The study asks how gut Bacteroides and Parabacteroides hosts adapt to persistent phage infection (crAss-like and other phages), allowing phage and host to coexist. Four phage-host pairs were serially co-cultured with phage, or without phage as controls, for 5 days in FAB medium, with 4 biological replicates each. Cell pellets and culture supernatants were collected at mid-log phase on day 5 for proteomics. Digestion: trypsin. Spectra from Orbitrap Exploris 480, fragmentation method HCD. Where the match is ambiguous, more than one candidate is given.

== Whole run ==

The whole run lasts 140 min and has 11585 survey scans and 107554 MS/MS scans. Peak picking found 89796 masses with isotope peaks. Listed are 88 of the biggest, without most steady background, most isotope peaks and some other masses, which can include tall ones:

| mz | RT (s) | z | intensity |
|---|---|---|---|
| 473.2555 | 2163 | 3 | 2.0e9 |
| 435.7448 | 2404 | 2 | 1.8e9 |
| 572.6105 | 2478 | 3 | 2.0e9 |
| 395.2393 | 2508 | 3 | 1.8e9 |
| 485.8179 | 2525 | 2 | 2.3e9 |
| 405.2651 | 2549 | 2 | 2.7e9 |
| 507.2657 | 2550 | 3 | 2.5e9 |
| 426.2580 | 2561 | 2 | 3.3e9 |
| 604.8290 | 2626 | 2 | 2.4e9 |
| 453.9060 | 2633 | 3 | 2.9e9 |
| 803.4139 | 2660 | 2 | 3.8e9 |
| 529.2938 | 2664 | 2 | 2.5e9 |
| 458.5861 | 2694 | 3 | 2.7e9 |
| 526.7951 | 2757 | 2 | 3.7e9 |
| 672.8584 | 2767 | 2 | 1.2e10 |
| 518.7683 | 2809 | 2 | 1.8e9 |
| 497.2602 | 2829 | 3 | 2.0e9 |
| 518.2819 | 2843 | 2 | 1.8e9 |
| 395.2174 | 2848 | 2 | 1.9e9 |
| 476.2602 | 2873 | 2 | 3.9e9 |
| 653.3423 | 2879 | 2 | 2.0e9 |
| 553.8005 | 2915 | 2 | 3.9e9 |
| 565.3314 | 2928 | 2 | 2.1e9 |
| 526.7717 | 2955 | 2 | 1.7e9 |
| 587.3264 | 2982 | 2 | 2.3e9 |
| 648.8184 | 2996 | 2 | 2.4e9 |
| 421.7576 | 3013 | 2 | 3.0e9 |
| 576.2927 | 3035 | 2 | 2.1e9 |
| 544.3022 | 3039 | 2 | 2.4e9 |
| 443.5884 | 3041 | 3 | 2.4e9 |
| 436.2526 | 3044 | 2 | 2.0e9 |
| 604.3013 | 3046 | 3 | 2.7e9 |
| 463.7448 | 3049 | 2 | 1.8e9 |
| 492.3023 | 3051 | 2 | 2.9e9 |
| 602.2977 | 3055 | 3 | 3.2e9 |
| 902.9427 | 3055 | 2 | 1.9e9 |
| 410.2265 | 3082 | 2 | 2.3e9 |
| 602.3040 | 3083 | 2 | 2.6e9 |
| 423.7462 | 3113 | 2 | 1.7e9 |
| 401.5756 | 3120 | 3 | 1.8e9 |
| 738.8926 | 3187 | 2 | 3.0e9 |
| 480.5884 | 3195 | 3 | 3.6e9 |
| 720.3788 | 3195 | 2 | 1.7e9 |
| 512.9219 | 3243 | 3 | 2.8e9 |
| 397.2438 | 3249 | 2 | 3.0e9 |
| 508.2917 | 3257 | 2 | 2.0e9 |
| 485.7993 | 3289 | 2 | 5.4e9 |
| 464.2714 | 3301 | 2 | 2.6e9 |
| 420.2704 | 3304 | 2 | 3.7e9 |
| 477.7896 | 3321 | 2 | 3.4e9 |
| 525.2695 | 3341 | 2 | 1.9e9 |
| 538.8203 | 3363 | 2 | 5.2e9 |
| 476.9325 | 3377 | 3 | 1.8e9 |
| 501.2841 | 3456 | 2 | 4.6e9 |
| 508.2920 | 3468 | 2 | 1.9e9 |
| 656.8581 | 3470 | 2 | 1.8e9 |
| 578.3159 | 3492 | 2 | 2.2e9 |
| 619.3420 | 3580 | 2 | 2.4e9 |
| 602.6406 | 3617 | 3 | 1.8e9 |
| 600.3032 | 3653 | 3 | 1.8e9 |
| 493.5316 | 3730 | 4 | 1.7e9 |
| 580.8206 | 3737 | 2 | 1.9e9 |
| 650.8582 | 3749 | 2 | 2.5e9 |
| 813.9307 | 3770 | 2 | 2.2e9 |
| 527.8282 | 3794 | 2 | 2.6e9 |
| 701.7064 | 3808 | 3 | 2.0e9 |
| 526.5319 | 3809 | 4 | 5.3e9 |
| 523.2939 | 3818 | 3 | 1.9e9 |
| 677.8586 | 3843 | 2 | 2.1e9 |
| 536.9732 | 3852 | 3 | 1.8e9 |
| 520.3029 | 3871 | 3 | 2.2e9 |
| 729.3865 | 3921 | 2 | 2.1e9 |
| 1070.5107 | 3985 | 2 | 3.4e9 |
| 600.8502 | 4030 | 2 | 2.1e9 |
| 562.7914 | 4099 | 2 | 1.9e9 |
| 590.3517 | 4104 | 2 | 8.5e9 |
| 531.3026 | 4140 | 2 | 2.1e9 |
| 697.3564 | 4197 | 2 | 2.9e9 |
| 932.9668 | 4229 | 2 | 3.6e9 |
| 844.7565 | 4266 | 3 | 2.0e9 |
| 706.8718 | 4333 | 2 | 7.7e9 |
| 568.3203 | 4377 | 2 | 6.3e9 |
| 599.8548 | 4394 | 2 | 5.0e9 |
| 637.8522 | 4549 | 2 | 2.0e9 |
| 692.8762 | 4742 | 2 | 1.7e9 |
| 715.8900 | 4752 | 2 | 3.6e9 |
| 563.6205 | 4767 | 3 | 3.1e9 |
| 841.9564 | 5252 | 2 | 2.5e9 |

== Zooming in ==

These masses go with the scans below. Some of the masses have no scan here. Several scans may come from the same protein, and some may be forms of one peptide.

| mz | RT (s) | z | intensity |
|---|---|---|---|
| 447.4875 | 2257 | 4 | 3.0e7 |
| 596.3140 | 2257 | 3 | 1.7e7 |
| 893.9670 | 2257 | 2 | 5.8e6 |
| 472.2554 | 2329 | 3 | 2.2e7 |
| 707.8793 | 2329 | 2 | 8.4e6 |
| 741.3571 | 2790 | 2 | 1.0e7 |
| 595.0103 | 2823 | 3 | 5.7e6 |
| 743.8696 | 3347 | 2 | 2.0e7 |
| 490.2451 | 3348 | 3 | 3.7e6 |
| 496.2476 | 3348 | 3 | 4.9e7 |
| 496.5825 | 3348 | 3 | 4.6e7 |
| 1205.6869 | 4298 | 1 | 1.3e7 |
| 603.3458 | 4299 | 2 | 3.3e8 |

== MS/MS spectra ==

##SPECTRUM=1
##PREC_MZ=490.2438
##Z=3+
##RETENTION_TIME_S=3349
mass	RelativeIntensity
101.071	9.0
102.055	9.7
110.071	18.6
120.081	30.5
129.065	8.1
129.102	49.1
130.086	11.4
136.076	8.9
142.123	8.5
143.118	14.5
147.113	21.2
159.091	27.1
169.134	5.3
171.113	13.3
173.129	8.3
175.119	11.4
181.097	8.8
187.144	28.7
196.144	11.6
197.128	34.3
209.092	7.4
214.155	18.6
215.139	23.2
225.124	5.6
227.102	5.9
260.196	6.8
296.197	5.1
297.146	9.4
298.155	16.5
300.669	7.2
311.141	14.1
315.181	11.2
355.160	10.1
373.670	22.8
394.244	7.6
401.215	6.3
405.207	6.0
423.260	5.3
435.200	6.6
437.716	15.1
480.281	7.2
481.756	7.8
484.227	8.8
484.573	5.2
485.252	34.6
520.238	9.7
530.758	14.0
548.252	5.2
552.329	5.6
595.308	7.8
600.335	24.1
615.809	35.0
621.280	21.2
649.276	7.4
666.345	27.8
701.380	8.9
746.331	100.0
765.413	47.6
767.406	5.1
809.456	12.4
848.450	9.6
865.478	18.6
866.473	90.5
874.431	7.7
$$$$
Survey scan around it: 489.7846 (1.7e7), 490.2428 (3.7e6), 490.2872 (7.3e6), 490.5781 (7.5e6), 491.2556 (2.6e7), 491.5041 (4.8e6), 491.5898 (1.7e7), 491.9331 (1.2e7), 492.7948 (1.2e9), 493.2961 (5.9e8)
Ion assignments: 101.07 a1 | 102.06 imm. E | 110.07 imm. H | 120.08 imm. F | 129.10 y1-H2O | 130.09 y1-NH3 | 147.11 y1 | 209.09 b2-NH3 | 300.67 y5++ | 311.14 b5++ | 435.20 b7++ | 484.23 b4 | 484.57 p-NH3+++ | 548.25 b9++ | 600.34 y5 | 621.28 b5 | 701.38 y6 | 848.45 y7
Match: QPE(-18.01)FHFTPEQVK
Certainty: 70%
Source protein: Peptidyl-prolyl cis-trans isomerase (DWX27_10740, A0AAQ0LNY1, Bacteroides intestinalis), if the peptide is right

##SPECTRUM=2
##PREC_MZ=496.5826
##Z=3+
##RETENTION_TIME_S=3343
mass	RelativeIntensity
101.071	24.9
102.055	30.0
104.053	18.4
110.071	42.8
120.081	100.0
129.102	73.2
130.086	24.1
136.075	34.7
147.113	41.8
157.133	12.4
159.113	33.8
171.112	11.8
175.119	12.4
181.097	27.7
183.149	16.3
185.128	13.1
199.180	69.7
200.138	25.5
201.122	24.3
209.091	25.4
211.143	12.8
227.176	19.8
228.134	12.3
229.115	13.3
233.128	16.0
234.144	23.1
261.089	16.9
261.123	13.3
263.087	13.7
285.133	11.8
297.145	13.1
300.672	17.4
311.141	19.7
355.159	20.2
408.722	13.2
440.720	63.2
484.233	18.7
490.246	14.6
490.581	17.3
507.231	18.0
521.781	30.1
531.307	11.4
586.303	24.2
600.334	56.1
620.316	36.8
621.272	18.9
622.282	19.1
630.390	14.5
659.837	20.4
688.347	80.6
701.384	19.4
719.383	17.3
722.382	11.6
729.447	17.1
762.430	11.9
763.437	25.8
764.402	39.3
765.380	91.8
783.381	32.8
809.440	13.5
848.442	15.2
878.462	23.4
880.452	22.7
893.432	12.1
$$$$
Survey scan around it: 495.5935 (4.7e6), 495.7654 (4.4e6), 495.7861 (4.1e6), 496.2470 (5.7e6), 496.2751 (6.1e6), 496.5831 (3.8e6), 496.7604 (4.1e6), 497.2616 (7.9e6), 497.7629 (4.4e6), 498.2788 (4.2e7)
Ion assignments: 101.07 a1 | 102.06 imm. E | 110.07 imm. H | 120.08 imm. F | 129.10 y1-H2O | 130.09 y1-NH3 | 147.11 y1 | 209.09 b2-NH3 | 300.67 y5++ | 311.14 b5-H2O++ | 355.16 b3 | 490.25 p-H2O+++ | 490.58 p-NH3+++ | 600.33 y5 | 621.27 b10++ | 701.38 y6 | 848.44 y7
Match: QPEFHFTPEQVK as its M+1 isotope
Certainty: 99%
Source protein: Peptidyl-prolyl cis-trans isomerase (DWX27_10740, A0AAQ0LNY1, Bacteroides intestinalis)

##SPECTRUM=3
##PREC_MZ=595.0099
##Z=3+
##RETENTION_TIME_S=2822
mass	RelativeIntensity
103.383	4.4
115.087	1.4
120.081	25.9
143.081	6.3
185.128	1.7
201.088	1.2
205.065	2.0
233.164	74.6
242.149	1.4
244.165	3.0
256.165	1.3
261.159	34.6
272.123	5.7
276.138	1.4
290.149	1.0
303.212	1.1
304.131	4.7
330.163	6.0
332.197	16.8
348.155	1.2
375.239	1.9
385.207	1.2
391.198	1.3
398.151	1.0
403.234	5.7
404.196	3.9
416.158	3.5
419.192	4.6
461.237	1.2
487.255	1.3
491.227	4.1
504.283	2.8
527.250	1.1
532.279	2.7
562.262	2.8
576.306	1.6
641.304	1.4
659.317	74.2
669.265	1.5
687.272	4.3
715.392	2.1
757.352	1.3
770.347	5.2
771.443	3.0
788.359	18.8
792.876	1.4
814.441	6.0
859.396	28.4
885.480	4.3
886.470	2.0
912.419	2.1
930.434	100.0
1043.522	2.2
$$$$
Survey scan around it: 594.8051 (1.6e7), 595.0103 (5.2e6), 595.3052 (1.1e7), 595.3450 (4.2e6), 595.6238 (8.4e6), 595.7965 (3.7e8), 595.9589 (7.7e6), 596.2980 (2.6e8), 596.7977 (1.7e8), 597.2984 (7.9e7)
Ion assignments: 242.15 b2 | 303.21 y2 | 532.28 y4 | 771.44 y14++
Match: IQILTSSRPIAANDKR
Certainty: 55%
Runners-up: IQILTSSRPLAANDKR - 5%
These differ only by I and L, which have the same mass.
Source protein: N-acetylmuramoyl-L-alanine amidase (DWW10_07850, A0A412YDF6, Bacteroides intestinalis), if the peptide is right
Likely co-fragmented peptide: FIAAEPASC(+57.02)PK [z=2] - 244.17 y2 | 261.16 b2 | 332.20 b3 | 403.23 b4 | 404.20 y3 | 491.23 y4 | 562.26 y5 | 659.32 y6 | 788.36 y7 | 859.40 y8 | 930.43 y9 | 1043.52 y10

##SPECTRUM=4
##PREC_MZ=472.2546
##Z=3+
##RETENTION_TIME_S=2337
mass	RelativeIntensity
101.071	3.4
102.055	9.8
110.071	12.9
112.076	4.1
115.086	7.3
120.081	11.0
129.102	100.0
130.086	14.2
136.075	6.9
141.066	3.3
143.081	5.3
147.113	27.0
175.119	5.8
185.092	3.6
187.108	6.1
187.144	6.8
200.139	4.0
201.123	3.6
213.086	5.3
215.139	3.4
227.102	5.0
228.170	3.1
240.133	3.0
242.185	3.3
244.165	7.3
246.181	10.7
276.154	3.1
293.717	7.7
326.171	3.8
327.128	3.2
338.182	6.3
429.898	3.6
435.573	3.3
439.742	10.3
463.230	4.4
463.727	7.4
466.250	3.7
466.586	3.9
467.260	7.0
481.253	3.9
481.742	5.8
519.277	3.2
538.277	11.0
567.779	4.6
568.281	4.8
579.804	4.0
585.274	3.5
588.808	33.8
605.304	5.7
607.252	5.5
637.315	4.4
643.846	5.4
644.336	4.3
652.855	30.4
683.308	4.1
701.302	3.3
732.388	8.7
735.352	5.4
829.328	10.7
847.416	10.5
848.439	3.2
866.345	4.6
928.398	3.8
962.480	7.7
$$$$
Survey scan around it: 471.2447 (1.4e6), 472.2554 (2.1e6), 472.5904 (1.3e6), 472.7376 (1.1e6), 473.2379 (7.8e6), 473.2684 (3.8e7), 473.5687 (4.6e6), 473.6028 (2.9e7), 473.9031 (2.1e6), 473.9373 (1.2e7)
Ion assignments: 102.06 imm. E | 129.10 y1-H2O | 130.09 y1-NH3 | 147.11 y1 | 228.17 y2-H2O | 246.18 y2 | 293.72 y5++ | 466.25 p-H2O+++ | 466.59 p-H2O+++ iso1 | 829.33 b7 | 928.40 b8
Match: SDRPEEDVKIVK
Certainty: 90%
Source protein: Peptidyl-prolyl cis-trans isomerase (DWX27_10740, A0AAQ0LNY1, Bacteroides intestinalis)

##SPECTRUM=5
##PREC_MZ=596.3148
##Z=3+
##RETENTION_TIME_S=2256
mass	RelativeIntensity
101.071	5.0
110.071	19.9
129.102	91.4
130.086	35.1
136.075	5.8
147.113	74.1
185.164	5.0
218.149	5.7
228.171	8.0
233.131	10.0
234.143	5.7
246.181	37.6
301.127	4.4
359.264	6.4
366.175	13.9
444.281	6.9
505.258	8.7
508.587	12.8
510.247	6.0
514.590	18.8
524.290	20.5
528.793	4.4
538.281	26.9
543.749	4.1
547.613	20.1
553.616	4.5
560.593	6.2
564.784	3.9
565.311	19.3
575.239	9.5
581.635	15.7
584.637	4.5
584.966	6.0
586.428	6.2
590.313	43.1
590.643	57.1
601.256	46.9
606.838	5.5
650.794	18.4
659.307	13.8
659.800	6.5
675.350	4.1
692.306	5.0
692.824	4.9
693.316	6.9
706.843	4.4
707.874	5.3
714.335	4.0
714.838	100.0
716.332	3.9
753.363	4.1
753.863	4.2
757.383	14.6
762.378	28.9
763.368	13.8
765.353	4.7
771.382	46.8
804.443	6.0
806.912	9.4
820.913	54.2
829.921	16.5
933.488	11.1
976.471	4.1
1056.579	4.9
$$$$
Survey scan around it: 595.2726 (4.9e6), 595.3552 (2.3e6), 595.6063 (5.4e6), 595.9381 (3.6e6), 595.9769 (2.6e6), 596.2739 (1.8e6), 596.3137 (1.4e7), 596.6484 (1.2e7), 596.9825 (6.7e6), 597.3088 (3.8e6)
Ion assignments: 129.10 y1-H2O | 130.09 y1-NH3 | 147.11 y1 | 228.17 y2-H2O | 246.18 y2 | 359.26 y3 | 366.18 b6++ | 524.29 y13+++ | 528.79 y9++ | 543.75 b9++ | 575.24 b5 | 586.43 y5 | 590.31 p-H2O+++ | 590.64 p-NH3+++ | 601.26 b10++ | 650.79 b11++ | 707.87 y12++ | 714.84 b12++ | 762.38 b13-H2O++ | 771.38 b13++ | 820.91 b14++ | 1056.58 y9
Match: TDRSDRPEEDVKIVK
Certainty: 99%
Source protein: Peptidyl-prolyl cis-trans isomerase (DWX27_10740, A0AAQ0LNY1, Bacteroides intestinalis)

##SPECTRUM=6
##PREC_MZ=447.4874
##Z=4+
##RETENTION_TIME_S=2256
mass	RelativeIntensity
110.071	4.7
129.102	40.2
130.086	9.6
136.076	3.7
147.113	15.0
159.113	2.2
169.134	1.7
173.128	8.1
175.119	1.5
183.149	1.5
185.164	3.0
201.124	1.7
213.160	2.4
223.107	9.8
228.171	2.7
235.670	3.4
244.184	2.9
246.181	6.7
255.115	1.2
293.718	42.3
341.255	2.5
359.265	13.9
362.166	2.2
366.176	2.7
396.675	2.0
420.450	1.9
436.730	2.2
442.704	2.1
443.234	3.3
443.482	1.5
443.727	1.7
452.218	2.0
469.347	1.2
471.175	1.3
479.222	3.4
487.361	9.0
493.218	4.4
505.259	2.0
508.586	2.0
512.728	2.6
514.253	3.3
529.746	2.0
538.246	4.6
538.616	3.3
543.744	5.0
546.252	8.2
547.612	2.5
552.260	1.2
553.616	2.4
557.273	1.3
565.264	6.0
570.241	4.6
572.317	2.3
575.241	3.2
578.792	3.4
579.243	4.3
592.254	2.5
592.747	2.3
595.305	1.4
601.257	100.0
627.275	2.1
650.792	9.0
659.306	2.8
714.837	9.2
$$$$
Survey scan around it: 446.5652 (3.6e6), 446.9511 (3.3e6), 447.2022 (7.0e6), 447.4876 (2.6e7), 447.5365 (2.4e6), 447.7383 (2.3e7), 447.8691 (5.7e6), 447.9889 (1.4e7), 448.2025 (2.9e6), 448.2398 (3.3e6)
The same neutral mass as scan 5, in a different charge state and at about the same time. Recurring here: scan 5's b6++, b9++, b10++, b11++, b12++, y1, y2 and y3.
Ion assignments: 129.10 y1-H2O | 130.09 y1-NH3 | 147.11 y1 | 185.16 internal IV-CO | 213.16 internal IV | 228.17 y2-H2O | 235.67 y4-NH3++ | 244.18 y4++ | 246.18 y2 | 293.72 y5++ | 341.26 y3-H2O | 359.27 y3 | 366.18 b6++ | 443.23 p-NH3++++ | 443.48 p-NH3++++ iso1 | 469.35 y4-H2O | 471.18 internal PEED | 479.22 b8++ | 487.36 y4 | 543.74 b9++ | 547.61 b14+++ | 570.24 internal PEEDV | 575.24 b5 | 592.25 b10-H2O++ | 592.75 b10-NH3++ | 601.26 b10++ | 650.79 b11++ | 714.84 b12++
Match: TDRSDRPEEDVKIVK
Certainty: 99%
Source protein: Peptidyl-prolyl cis-trans isomerase (DWX27_10740, A0AAQ0LNY1, Bacteroides intestinalis)

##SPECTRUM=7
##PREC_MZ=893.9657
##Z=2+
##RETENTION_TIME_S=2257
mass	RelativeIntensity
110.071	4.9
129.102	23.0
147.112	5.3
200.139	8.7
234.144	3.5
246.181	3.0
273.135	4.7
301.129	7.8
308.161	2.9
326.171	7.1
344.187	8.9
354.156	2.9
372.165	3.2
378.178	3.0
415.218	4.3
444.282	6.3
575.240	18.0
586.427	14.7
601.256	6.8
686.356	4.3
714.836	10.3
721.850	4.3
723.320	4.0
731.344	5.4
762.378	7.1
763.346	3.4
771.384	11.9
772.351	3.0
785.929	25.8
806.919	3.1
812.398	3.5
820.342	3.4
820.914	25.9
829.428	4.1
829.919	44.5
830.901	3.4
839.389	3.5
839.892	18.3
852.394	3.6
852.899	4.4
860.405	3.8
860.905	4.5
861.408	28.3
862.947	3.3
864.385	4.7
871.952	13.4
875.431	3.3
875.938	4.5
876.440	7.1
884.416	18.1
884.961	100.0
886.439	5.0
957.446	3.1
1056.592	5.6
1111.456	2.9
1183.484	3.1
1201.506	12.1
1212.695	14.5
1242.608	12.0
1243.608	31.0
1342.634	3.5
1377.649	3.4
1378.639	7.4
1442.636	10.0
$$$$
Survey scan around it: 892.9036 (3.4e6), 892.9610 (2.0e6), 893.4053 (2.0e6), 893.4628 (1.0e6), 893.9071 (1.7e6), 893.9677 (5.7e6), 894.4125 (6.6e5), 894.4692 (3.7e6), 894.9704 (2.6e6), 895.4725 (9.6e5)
The same neutral mass as scan 6, in a different charge state and at about the same time. Shared peaks include that scan's b5, b10++, b12++, y1 and y2.
Ion assignments: 129.10 y1-H2O | 147.11 y1 | 246.18 y2 | 575.24 b5 | 586.43 y5 | 601.26 b10++ | 714.84 b12++ | 731.34 b6 | 762.38 b13-H2O++ | 771.38 b13++ | 785.93 y13++ | 812.40 b14-NH3++ | 820.91 b14++ | 884.96 p-H2O++ | 957.45 b8 | 1056.59 y9 | 1183.48 b10-H2O | 1201.51 b10 | 1212.70 y10
Match: TDRSDRPEEDVKIVK
Certainty: 99%
Source protein: Peptidyl-prolyl cis-trans isomerase (DWX27_10740, A0AAQ0LNY1, Bacteroides intestinalis)

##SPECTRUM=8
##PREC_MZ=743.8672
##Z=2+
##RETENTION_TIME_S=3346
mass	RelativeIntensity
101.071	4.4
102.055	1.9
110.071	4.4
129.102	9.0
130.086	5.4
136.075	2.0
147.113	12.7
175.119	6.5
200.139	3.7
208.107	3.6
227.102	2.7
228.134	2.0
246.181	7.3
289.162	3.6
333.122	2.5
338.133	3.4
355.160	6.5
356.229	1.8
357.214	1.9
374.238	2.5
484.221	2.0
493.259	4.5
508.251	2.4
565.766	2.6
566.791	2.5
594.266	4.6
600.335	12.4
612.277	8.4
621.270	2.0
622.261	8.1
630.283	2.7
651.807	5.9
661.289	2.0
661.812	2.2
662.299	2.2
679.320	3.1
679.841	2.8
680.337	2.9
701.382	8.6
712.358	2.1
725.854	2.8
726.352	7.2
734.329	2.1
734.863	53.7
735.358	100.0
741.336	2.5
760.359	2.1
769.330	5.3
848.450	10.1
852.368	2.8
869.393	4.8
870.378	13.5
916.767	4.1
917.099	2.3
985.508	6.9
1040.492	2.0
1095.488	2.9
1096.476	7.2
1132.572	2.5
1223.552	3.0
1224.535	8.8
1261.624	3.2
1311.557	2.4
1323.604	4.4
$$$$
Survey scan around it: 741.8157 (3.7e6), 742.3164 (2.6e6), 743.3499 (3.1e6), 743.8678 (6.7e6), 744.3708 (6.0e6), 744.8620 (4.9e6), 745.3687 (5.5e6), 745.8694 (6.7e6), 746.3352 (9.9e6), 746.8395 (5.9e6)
Ion assignments: 101.07 a1 | 102.06 imm. E | 110.07 imm. H | 129.10 y1-H2O | 130.09 y1-NH3 | 147.11 y1 | 200.14 internal QV-CO | 208.11 b2-H2O | 227.10 internal PE | 228.13 internal QV | 246.18 y2 | 338.13 b3-NH3 | 355.16 b3 | 356.23 y3-H2O | 357.21 y3-NH3 | 374.24 y3 | 484.22 b4-H2O | 493.26 y8++ | 566.79 y9++ | 600.34 y5 | 612.28 b10-H2O++ | 622.26 b5-NH3 | 661.81 b11-H2O++ | 662.30 b11-NH3++ | 679.84 y11++ | 680.34 y11++ iso1 | 701.38 y6 | 734.86 p-H2O++ | 735.36 p-NH3++ | 769.33 b6-NH3 | 848.45 y7 | 869.39 b7-H2O | 870.38 b7-NH3 | 985.51 y8 | 1095.49 b9-H2O | 1096.48 b9-NH3 | 1132.57 y9 | 1223.55 b10-H2O | 1224.54 b10-NH3 | 1261.62 y10 | 1323.60 b11-NH3
Match: QPEFHFTPEQVK
Certainty: 99%
Source protein: Peptidyl-prolyl cis-trans isomerase (DWX27_10740, A0AAQ0LNY1, Bacteroides intestinalis)

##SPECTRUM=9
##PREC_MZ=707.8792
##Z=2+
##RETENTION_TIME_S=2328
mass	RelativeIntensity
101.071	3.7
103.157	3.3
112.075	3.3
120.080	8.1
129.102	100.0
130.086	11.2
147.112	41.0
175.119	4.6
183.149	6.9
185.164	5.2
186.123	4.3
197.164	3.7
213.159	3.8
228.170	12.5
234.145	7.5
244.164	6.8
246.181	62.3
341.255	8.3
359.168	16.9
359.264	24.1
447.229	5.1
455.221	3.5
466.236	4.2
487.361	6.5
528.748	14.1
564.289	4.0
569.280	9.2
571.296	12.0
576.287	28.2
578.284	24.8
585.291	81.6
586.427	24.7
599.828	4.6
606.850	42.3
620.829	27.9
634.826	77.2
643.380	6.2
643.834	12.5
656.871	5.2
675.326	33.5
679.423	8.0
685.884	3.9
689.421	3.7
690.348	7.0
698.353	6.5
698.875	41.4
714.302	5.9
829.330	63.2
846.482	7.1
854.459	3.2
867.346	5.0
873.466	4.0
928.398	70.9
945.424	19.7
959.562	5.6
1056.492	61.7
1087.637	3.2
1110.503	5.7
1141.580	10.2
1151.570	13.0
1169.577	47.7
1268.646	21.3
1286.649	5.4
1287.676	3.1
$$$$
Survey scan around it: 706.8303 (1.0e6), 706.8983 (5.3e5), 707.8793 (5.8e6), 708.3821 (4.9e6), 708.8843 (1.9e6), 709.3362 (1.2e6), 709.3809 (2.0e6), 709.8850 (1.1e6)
The same neutral mass as scan 4, at another charge and at about the same time. The peaks in common include scan 4's b7, b8, y1 and y2.
Ion assignments: 129.10 y1-H2O | 130.09 y1-NH3 | 147.11 y1 | 185.16 internal IV-CO | 213.16 internal IV | 228.17 y2-H2O | 246.18 y2 | 341.26 y3-H2O | 359.17 b3 | 359.26 y3 | 487.36 y4 | 528.75 b9++ | 576.29 b10-H2O++ | 585.29 b10++ | 586.43 y5 | 606.85 y10++ | 634.83 b11++ | 698.88 p-H2O++ | 714.30 b6 | 829.33 b7 | 928.40 b8 | 1056.49 b9 | 1141.58 a10 | 1151.57 b10-H2O | 1169.58 b10 | 1268.65 b11
Match: SDRPEEDVKIVK
Certainty: 99%
Source protein: Peptidyl-prolyl cis-trans isomerase (DWX27_10740, A0AAQ0LNY1, Bacteroides intestinalis)

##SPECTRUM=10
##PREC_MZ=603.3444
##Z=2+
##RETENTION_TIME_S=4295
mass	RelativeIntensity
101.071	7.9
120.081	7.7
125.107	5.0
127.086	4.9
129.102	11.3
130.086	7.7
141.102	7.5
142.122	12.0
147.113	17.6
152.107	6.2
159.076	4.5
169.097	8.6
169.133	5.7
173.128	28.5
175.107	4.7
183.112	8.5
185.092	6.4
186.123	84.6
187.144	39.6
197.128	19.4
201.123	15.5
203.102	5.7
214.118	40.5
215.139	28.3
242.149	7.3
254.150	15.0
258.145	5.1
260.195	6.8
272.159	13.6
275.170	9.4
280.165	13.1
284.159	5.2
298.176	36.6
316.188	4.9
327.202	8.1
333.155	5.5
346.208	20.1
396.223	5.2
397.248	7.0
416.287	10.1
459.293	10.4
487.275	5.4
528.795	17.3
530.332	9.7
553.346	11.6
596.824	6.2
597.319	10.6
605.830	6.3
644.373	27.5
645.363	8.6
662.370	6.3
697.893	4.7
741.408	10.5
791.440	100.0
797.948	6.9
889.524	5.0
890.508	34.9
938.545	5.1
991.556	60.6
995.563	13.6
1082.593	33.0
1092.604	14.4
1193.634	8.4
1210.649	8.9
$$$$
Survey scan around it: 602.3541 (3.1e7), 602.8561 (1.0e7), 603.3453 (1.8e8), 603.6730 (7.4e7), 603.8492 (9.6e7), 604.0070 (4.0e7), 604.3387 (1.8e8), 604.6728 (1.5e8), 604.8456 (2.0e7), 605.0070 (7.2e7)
Ion assignments: 101.07 imm. Q | 120.08 imm. F | 129.10 y1-H2O | 130.09 y1-NH3 | 147.11 y1 | 173.13 internal TV-CO | 175.11 internal TT-CO | 183.11 internal TV-H2O | 185.09 internal TT-H2O | 187.14 a2 | 197.13 b2-H2O | 201.12 internal TV | 203.10 internal TT | 215.14 b2 | 258.15 y2-NH3 | 275.17 y2 | 298.18 b3-H2O | 316.19 b3 | 333.16 internal FNA | 346.21 y3 | 396.22 y7++ | 397.25 b4-H2O | 459.29 y4 | 487.28 y9-H2O++ | 530.33 y5 | 644.37 y6 | 791.44 y7 | 890.51 y8 | 991.56 y9 | 1092.60 y10
Match: LTTVFNALAQK
Certainty: 99%
Source protein: Peptidyl-prolyl cis-trans isomerase (DWX27_10740, A0AAQ0LNY1, Bacteroides intestinalis)
Likely co-fragmented peptide: NVISALQSGGNTLHGVLK [z=3] - 214.12 b2 | 260.20 y2 | 327.20 b3 | 416.29 y4 | 553.35 y5 | 938.55 y9 | 995.56 y10 | 1082.59 y11 | 1210.65 y12

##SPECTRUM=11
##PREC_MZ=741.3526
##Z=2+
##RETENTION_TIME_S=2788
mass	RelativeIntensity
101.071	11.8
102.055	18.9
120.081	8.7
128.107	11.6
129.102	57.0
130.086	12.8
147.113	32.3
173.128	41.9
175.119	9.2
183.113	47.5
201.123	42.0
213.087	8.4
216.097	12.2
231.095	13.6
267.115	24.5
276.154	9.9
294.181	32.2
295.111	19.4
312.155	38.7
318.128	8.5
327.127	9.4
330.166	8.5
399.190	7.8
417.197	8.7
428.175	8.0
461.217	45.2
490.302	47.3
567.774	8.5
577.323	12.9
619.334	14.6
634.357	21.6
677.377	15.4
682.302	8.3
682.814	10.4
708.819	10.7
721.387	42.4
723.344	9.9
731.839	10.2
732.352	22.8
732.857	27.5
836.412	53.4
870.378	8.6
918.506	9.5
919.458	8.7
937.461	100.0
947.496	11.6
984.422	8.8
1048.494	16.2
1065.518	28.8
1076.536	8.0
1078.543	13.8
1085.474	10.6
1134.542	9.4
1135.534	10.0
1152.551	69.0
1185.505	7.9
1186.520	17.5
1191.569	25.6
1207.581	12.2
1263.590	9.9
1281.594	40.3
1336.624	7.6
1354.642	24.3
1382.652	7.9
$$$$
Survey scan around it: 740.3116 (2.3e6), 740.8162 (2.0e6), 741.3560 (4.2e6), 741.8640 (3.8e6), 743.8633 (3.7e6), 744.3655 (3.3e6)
Ion assignments: 101.07 imm. Q | 102.06 imm. E | 120.08 imm. F | 129.10 y1-H2O | 130.09 y1-NH3 | 147.11 y1 | 173.13 a2 | 183.11 b2-H2O | 201.12 b2 | 216.10 internal SQ | 294.18 y2 | 312.16 b3-H2O | 318.13 internal TES | 330.17 b3 | 399.19 b4-H2O | 417.20 b4 | 490.30 y4 | 567.77 y11-H2O++ | 634.36 y6 | 682.81 y13-H2O++ | 721.39 y7 | 732.35 p-H2O++ | 732.86 p-H2O++ iso1 | 836.41 y8 | 919.46 y9-H2O | 937.46 y9 | 1048.49 y10-NH3 | 1065.52 y10 | 1134.54 y11-H2O | 1135.53 y11-NH3 | 1152.55 y11 | 1263.59 y12-H2O | 1281.59 y12 | 1382.65 y13
Match: VTESQTDSGSPVFK
Certainty: 90%
Source protein: N-acetylmuramoyl-L-alanine amidase (DWW10_07850, A0A412YDF6, Bacteroides intestinalis)
Likely co-fragmented peptide: KYDESLQTIEEK [z=2] - 276.15 y2 | 947.50 y8 | 1078.54 b9 | 1191.57 y10 | 1207.58 b10 | 1336.62 b11 | 1354.64 y11

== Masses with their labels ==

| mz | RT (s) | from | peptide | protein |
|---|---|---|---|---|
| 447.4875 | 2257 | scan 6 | TDRSDRPEEDVKIVK | Peptidyl-prolyl cis-trans isomerase (A0AAQ0LNY1) |
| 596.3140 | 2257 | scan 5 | TDRSDRPEEDVKIVK | Peptidyl-prolyl cis-trans isomerase (A0AAQ0LNY1) |
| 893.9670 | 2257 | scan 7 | TDRSDRPEEDVKIVK | Peptidyl-prolyl cis-trans isomerase (A0AAQ0LNY1) |
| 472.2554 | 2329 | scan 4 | SDRPEEDVKIVK | Peptidyl-prolyl cis-trans isomerase (A0AAQ0LNY1) |
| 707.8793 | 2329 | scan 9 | SDRPEEDVKIVK | Peptidyl-prolyl cis-trans isomerase (A0AAQ0LNY1) |
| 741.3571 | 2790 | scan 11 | VTESQTDSGSPVFK | N-acetylmuramoyl-L-alanine amidase (A0A412YDF6) |
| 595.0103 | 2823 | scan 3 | IQILTSSRPIAANDKR (uncertain) | N-acetylmuramoyl-L-alanine amidase (A0A412YDF6), if the peptide is right |
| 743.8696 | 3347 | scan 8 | QPEFHFTPEQVK | Peptidyl-prolyl cis-trans isomerase (A0AAQ0LNY1) |
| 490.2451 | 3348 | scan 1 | QPE(-18.01)FHFTPEQVK (uncertain) | Peptidyl-prolyl cis-trans isomerase (A0AAQ0LNY1), if the peptide is right |
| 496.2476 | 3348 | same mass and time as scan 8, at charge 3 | QPEFHFTPEQVK | Peptidyl-prolyl cis-trans isomerase (A0AAQ0LNY1) |
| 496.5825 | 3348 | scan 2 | QPEFHFTPEQVK as its M+1 isotope | Peptidyl-prolyl cis-trans isomerase (A0AAQ0LNY1) |
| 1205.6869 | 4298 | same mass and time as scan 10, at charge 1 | LTTVFNALAQK | Peptidyl-prolyl cis-trans isomerase (A0AAQ0LNY1) |
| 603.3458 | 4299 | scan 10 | LTTVFNALAQK | Peptidyl-prolyl cis-trans isomerase (A0AAQ0LNY1) |

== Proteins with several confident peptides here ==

- Scans 2, 4, 5, 6, 7, 8, 9 and 10: 4 peptides of Peptidyl-prolyl cis-trans isomerase (DWX27_10740, A0AAQ0LNY1, Bacteroides intestinalis). These scans cover residues 168-178, 213-224 and 260-274 of its 279 residues. Scan 1 may belong here too.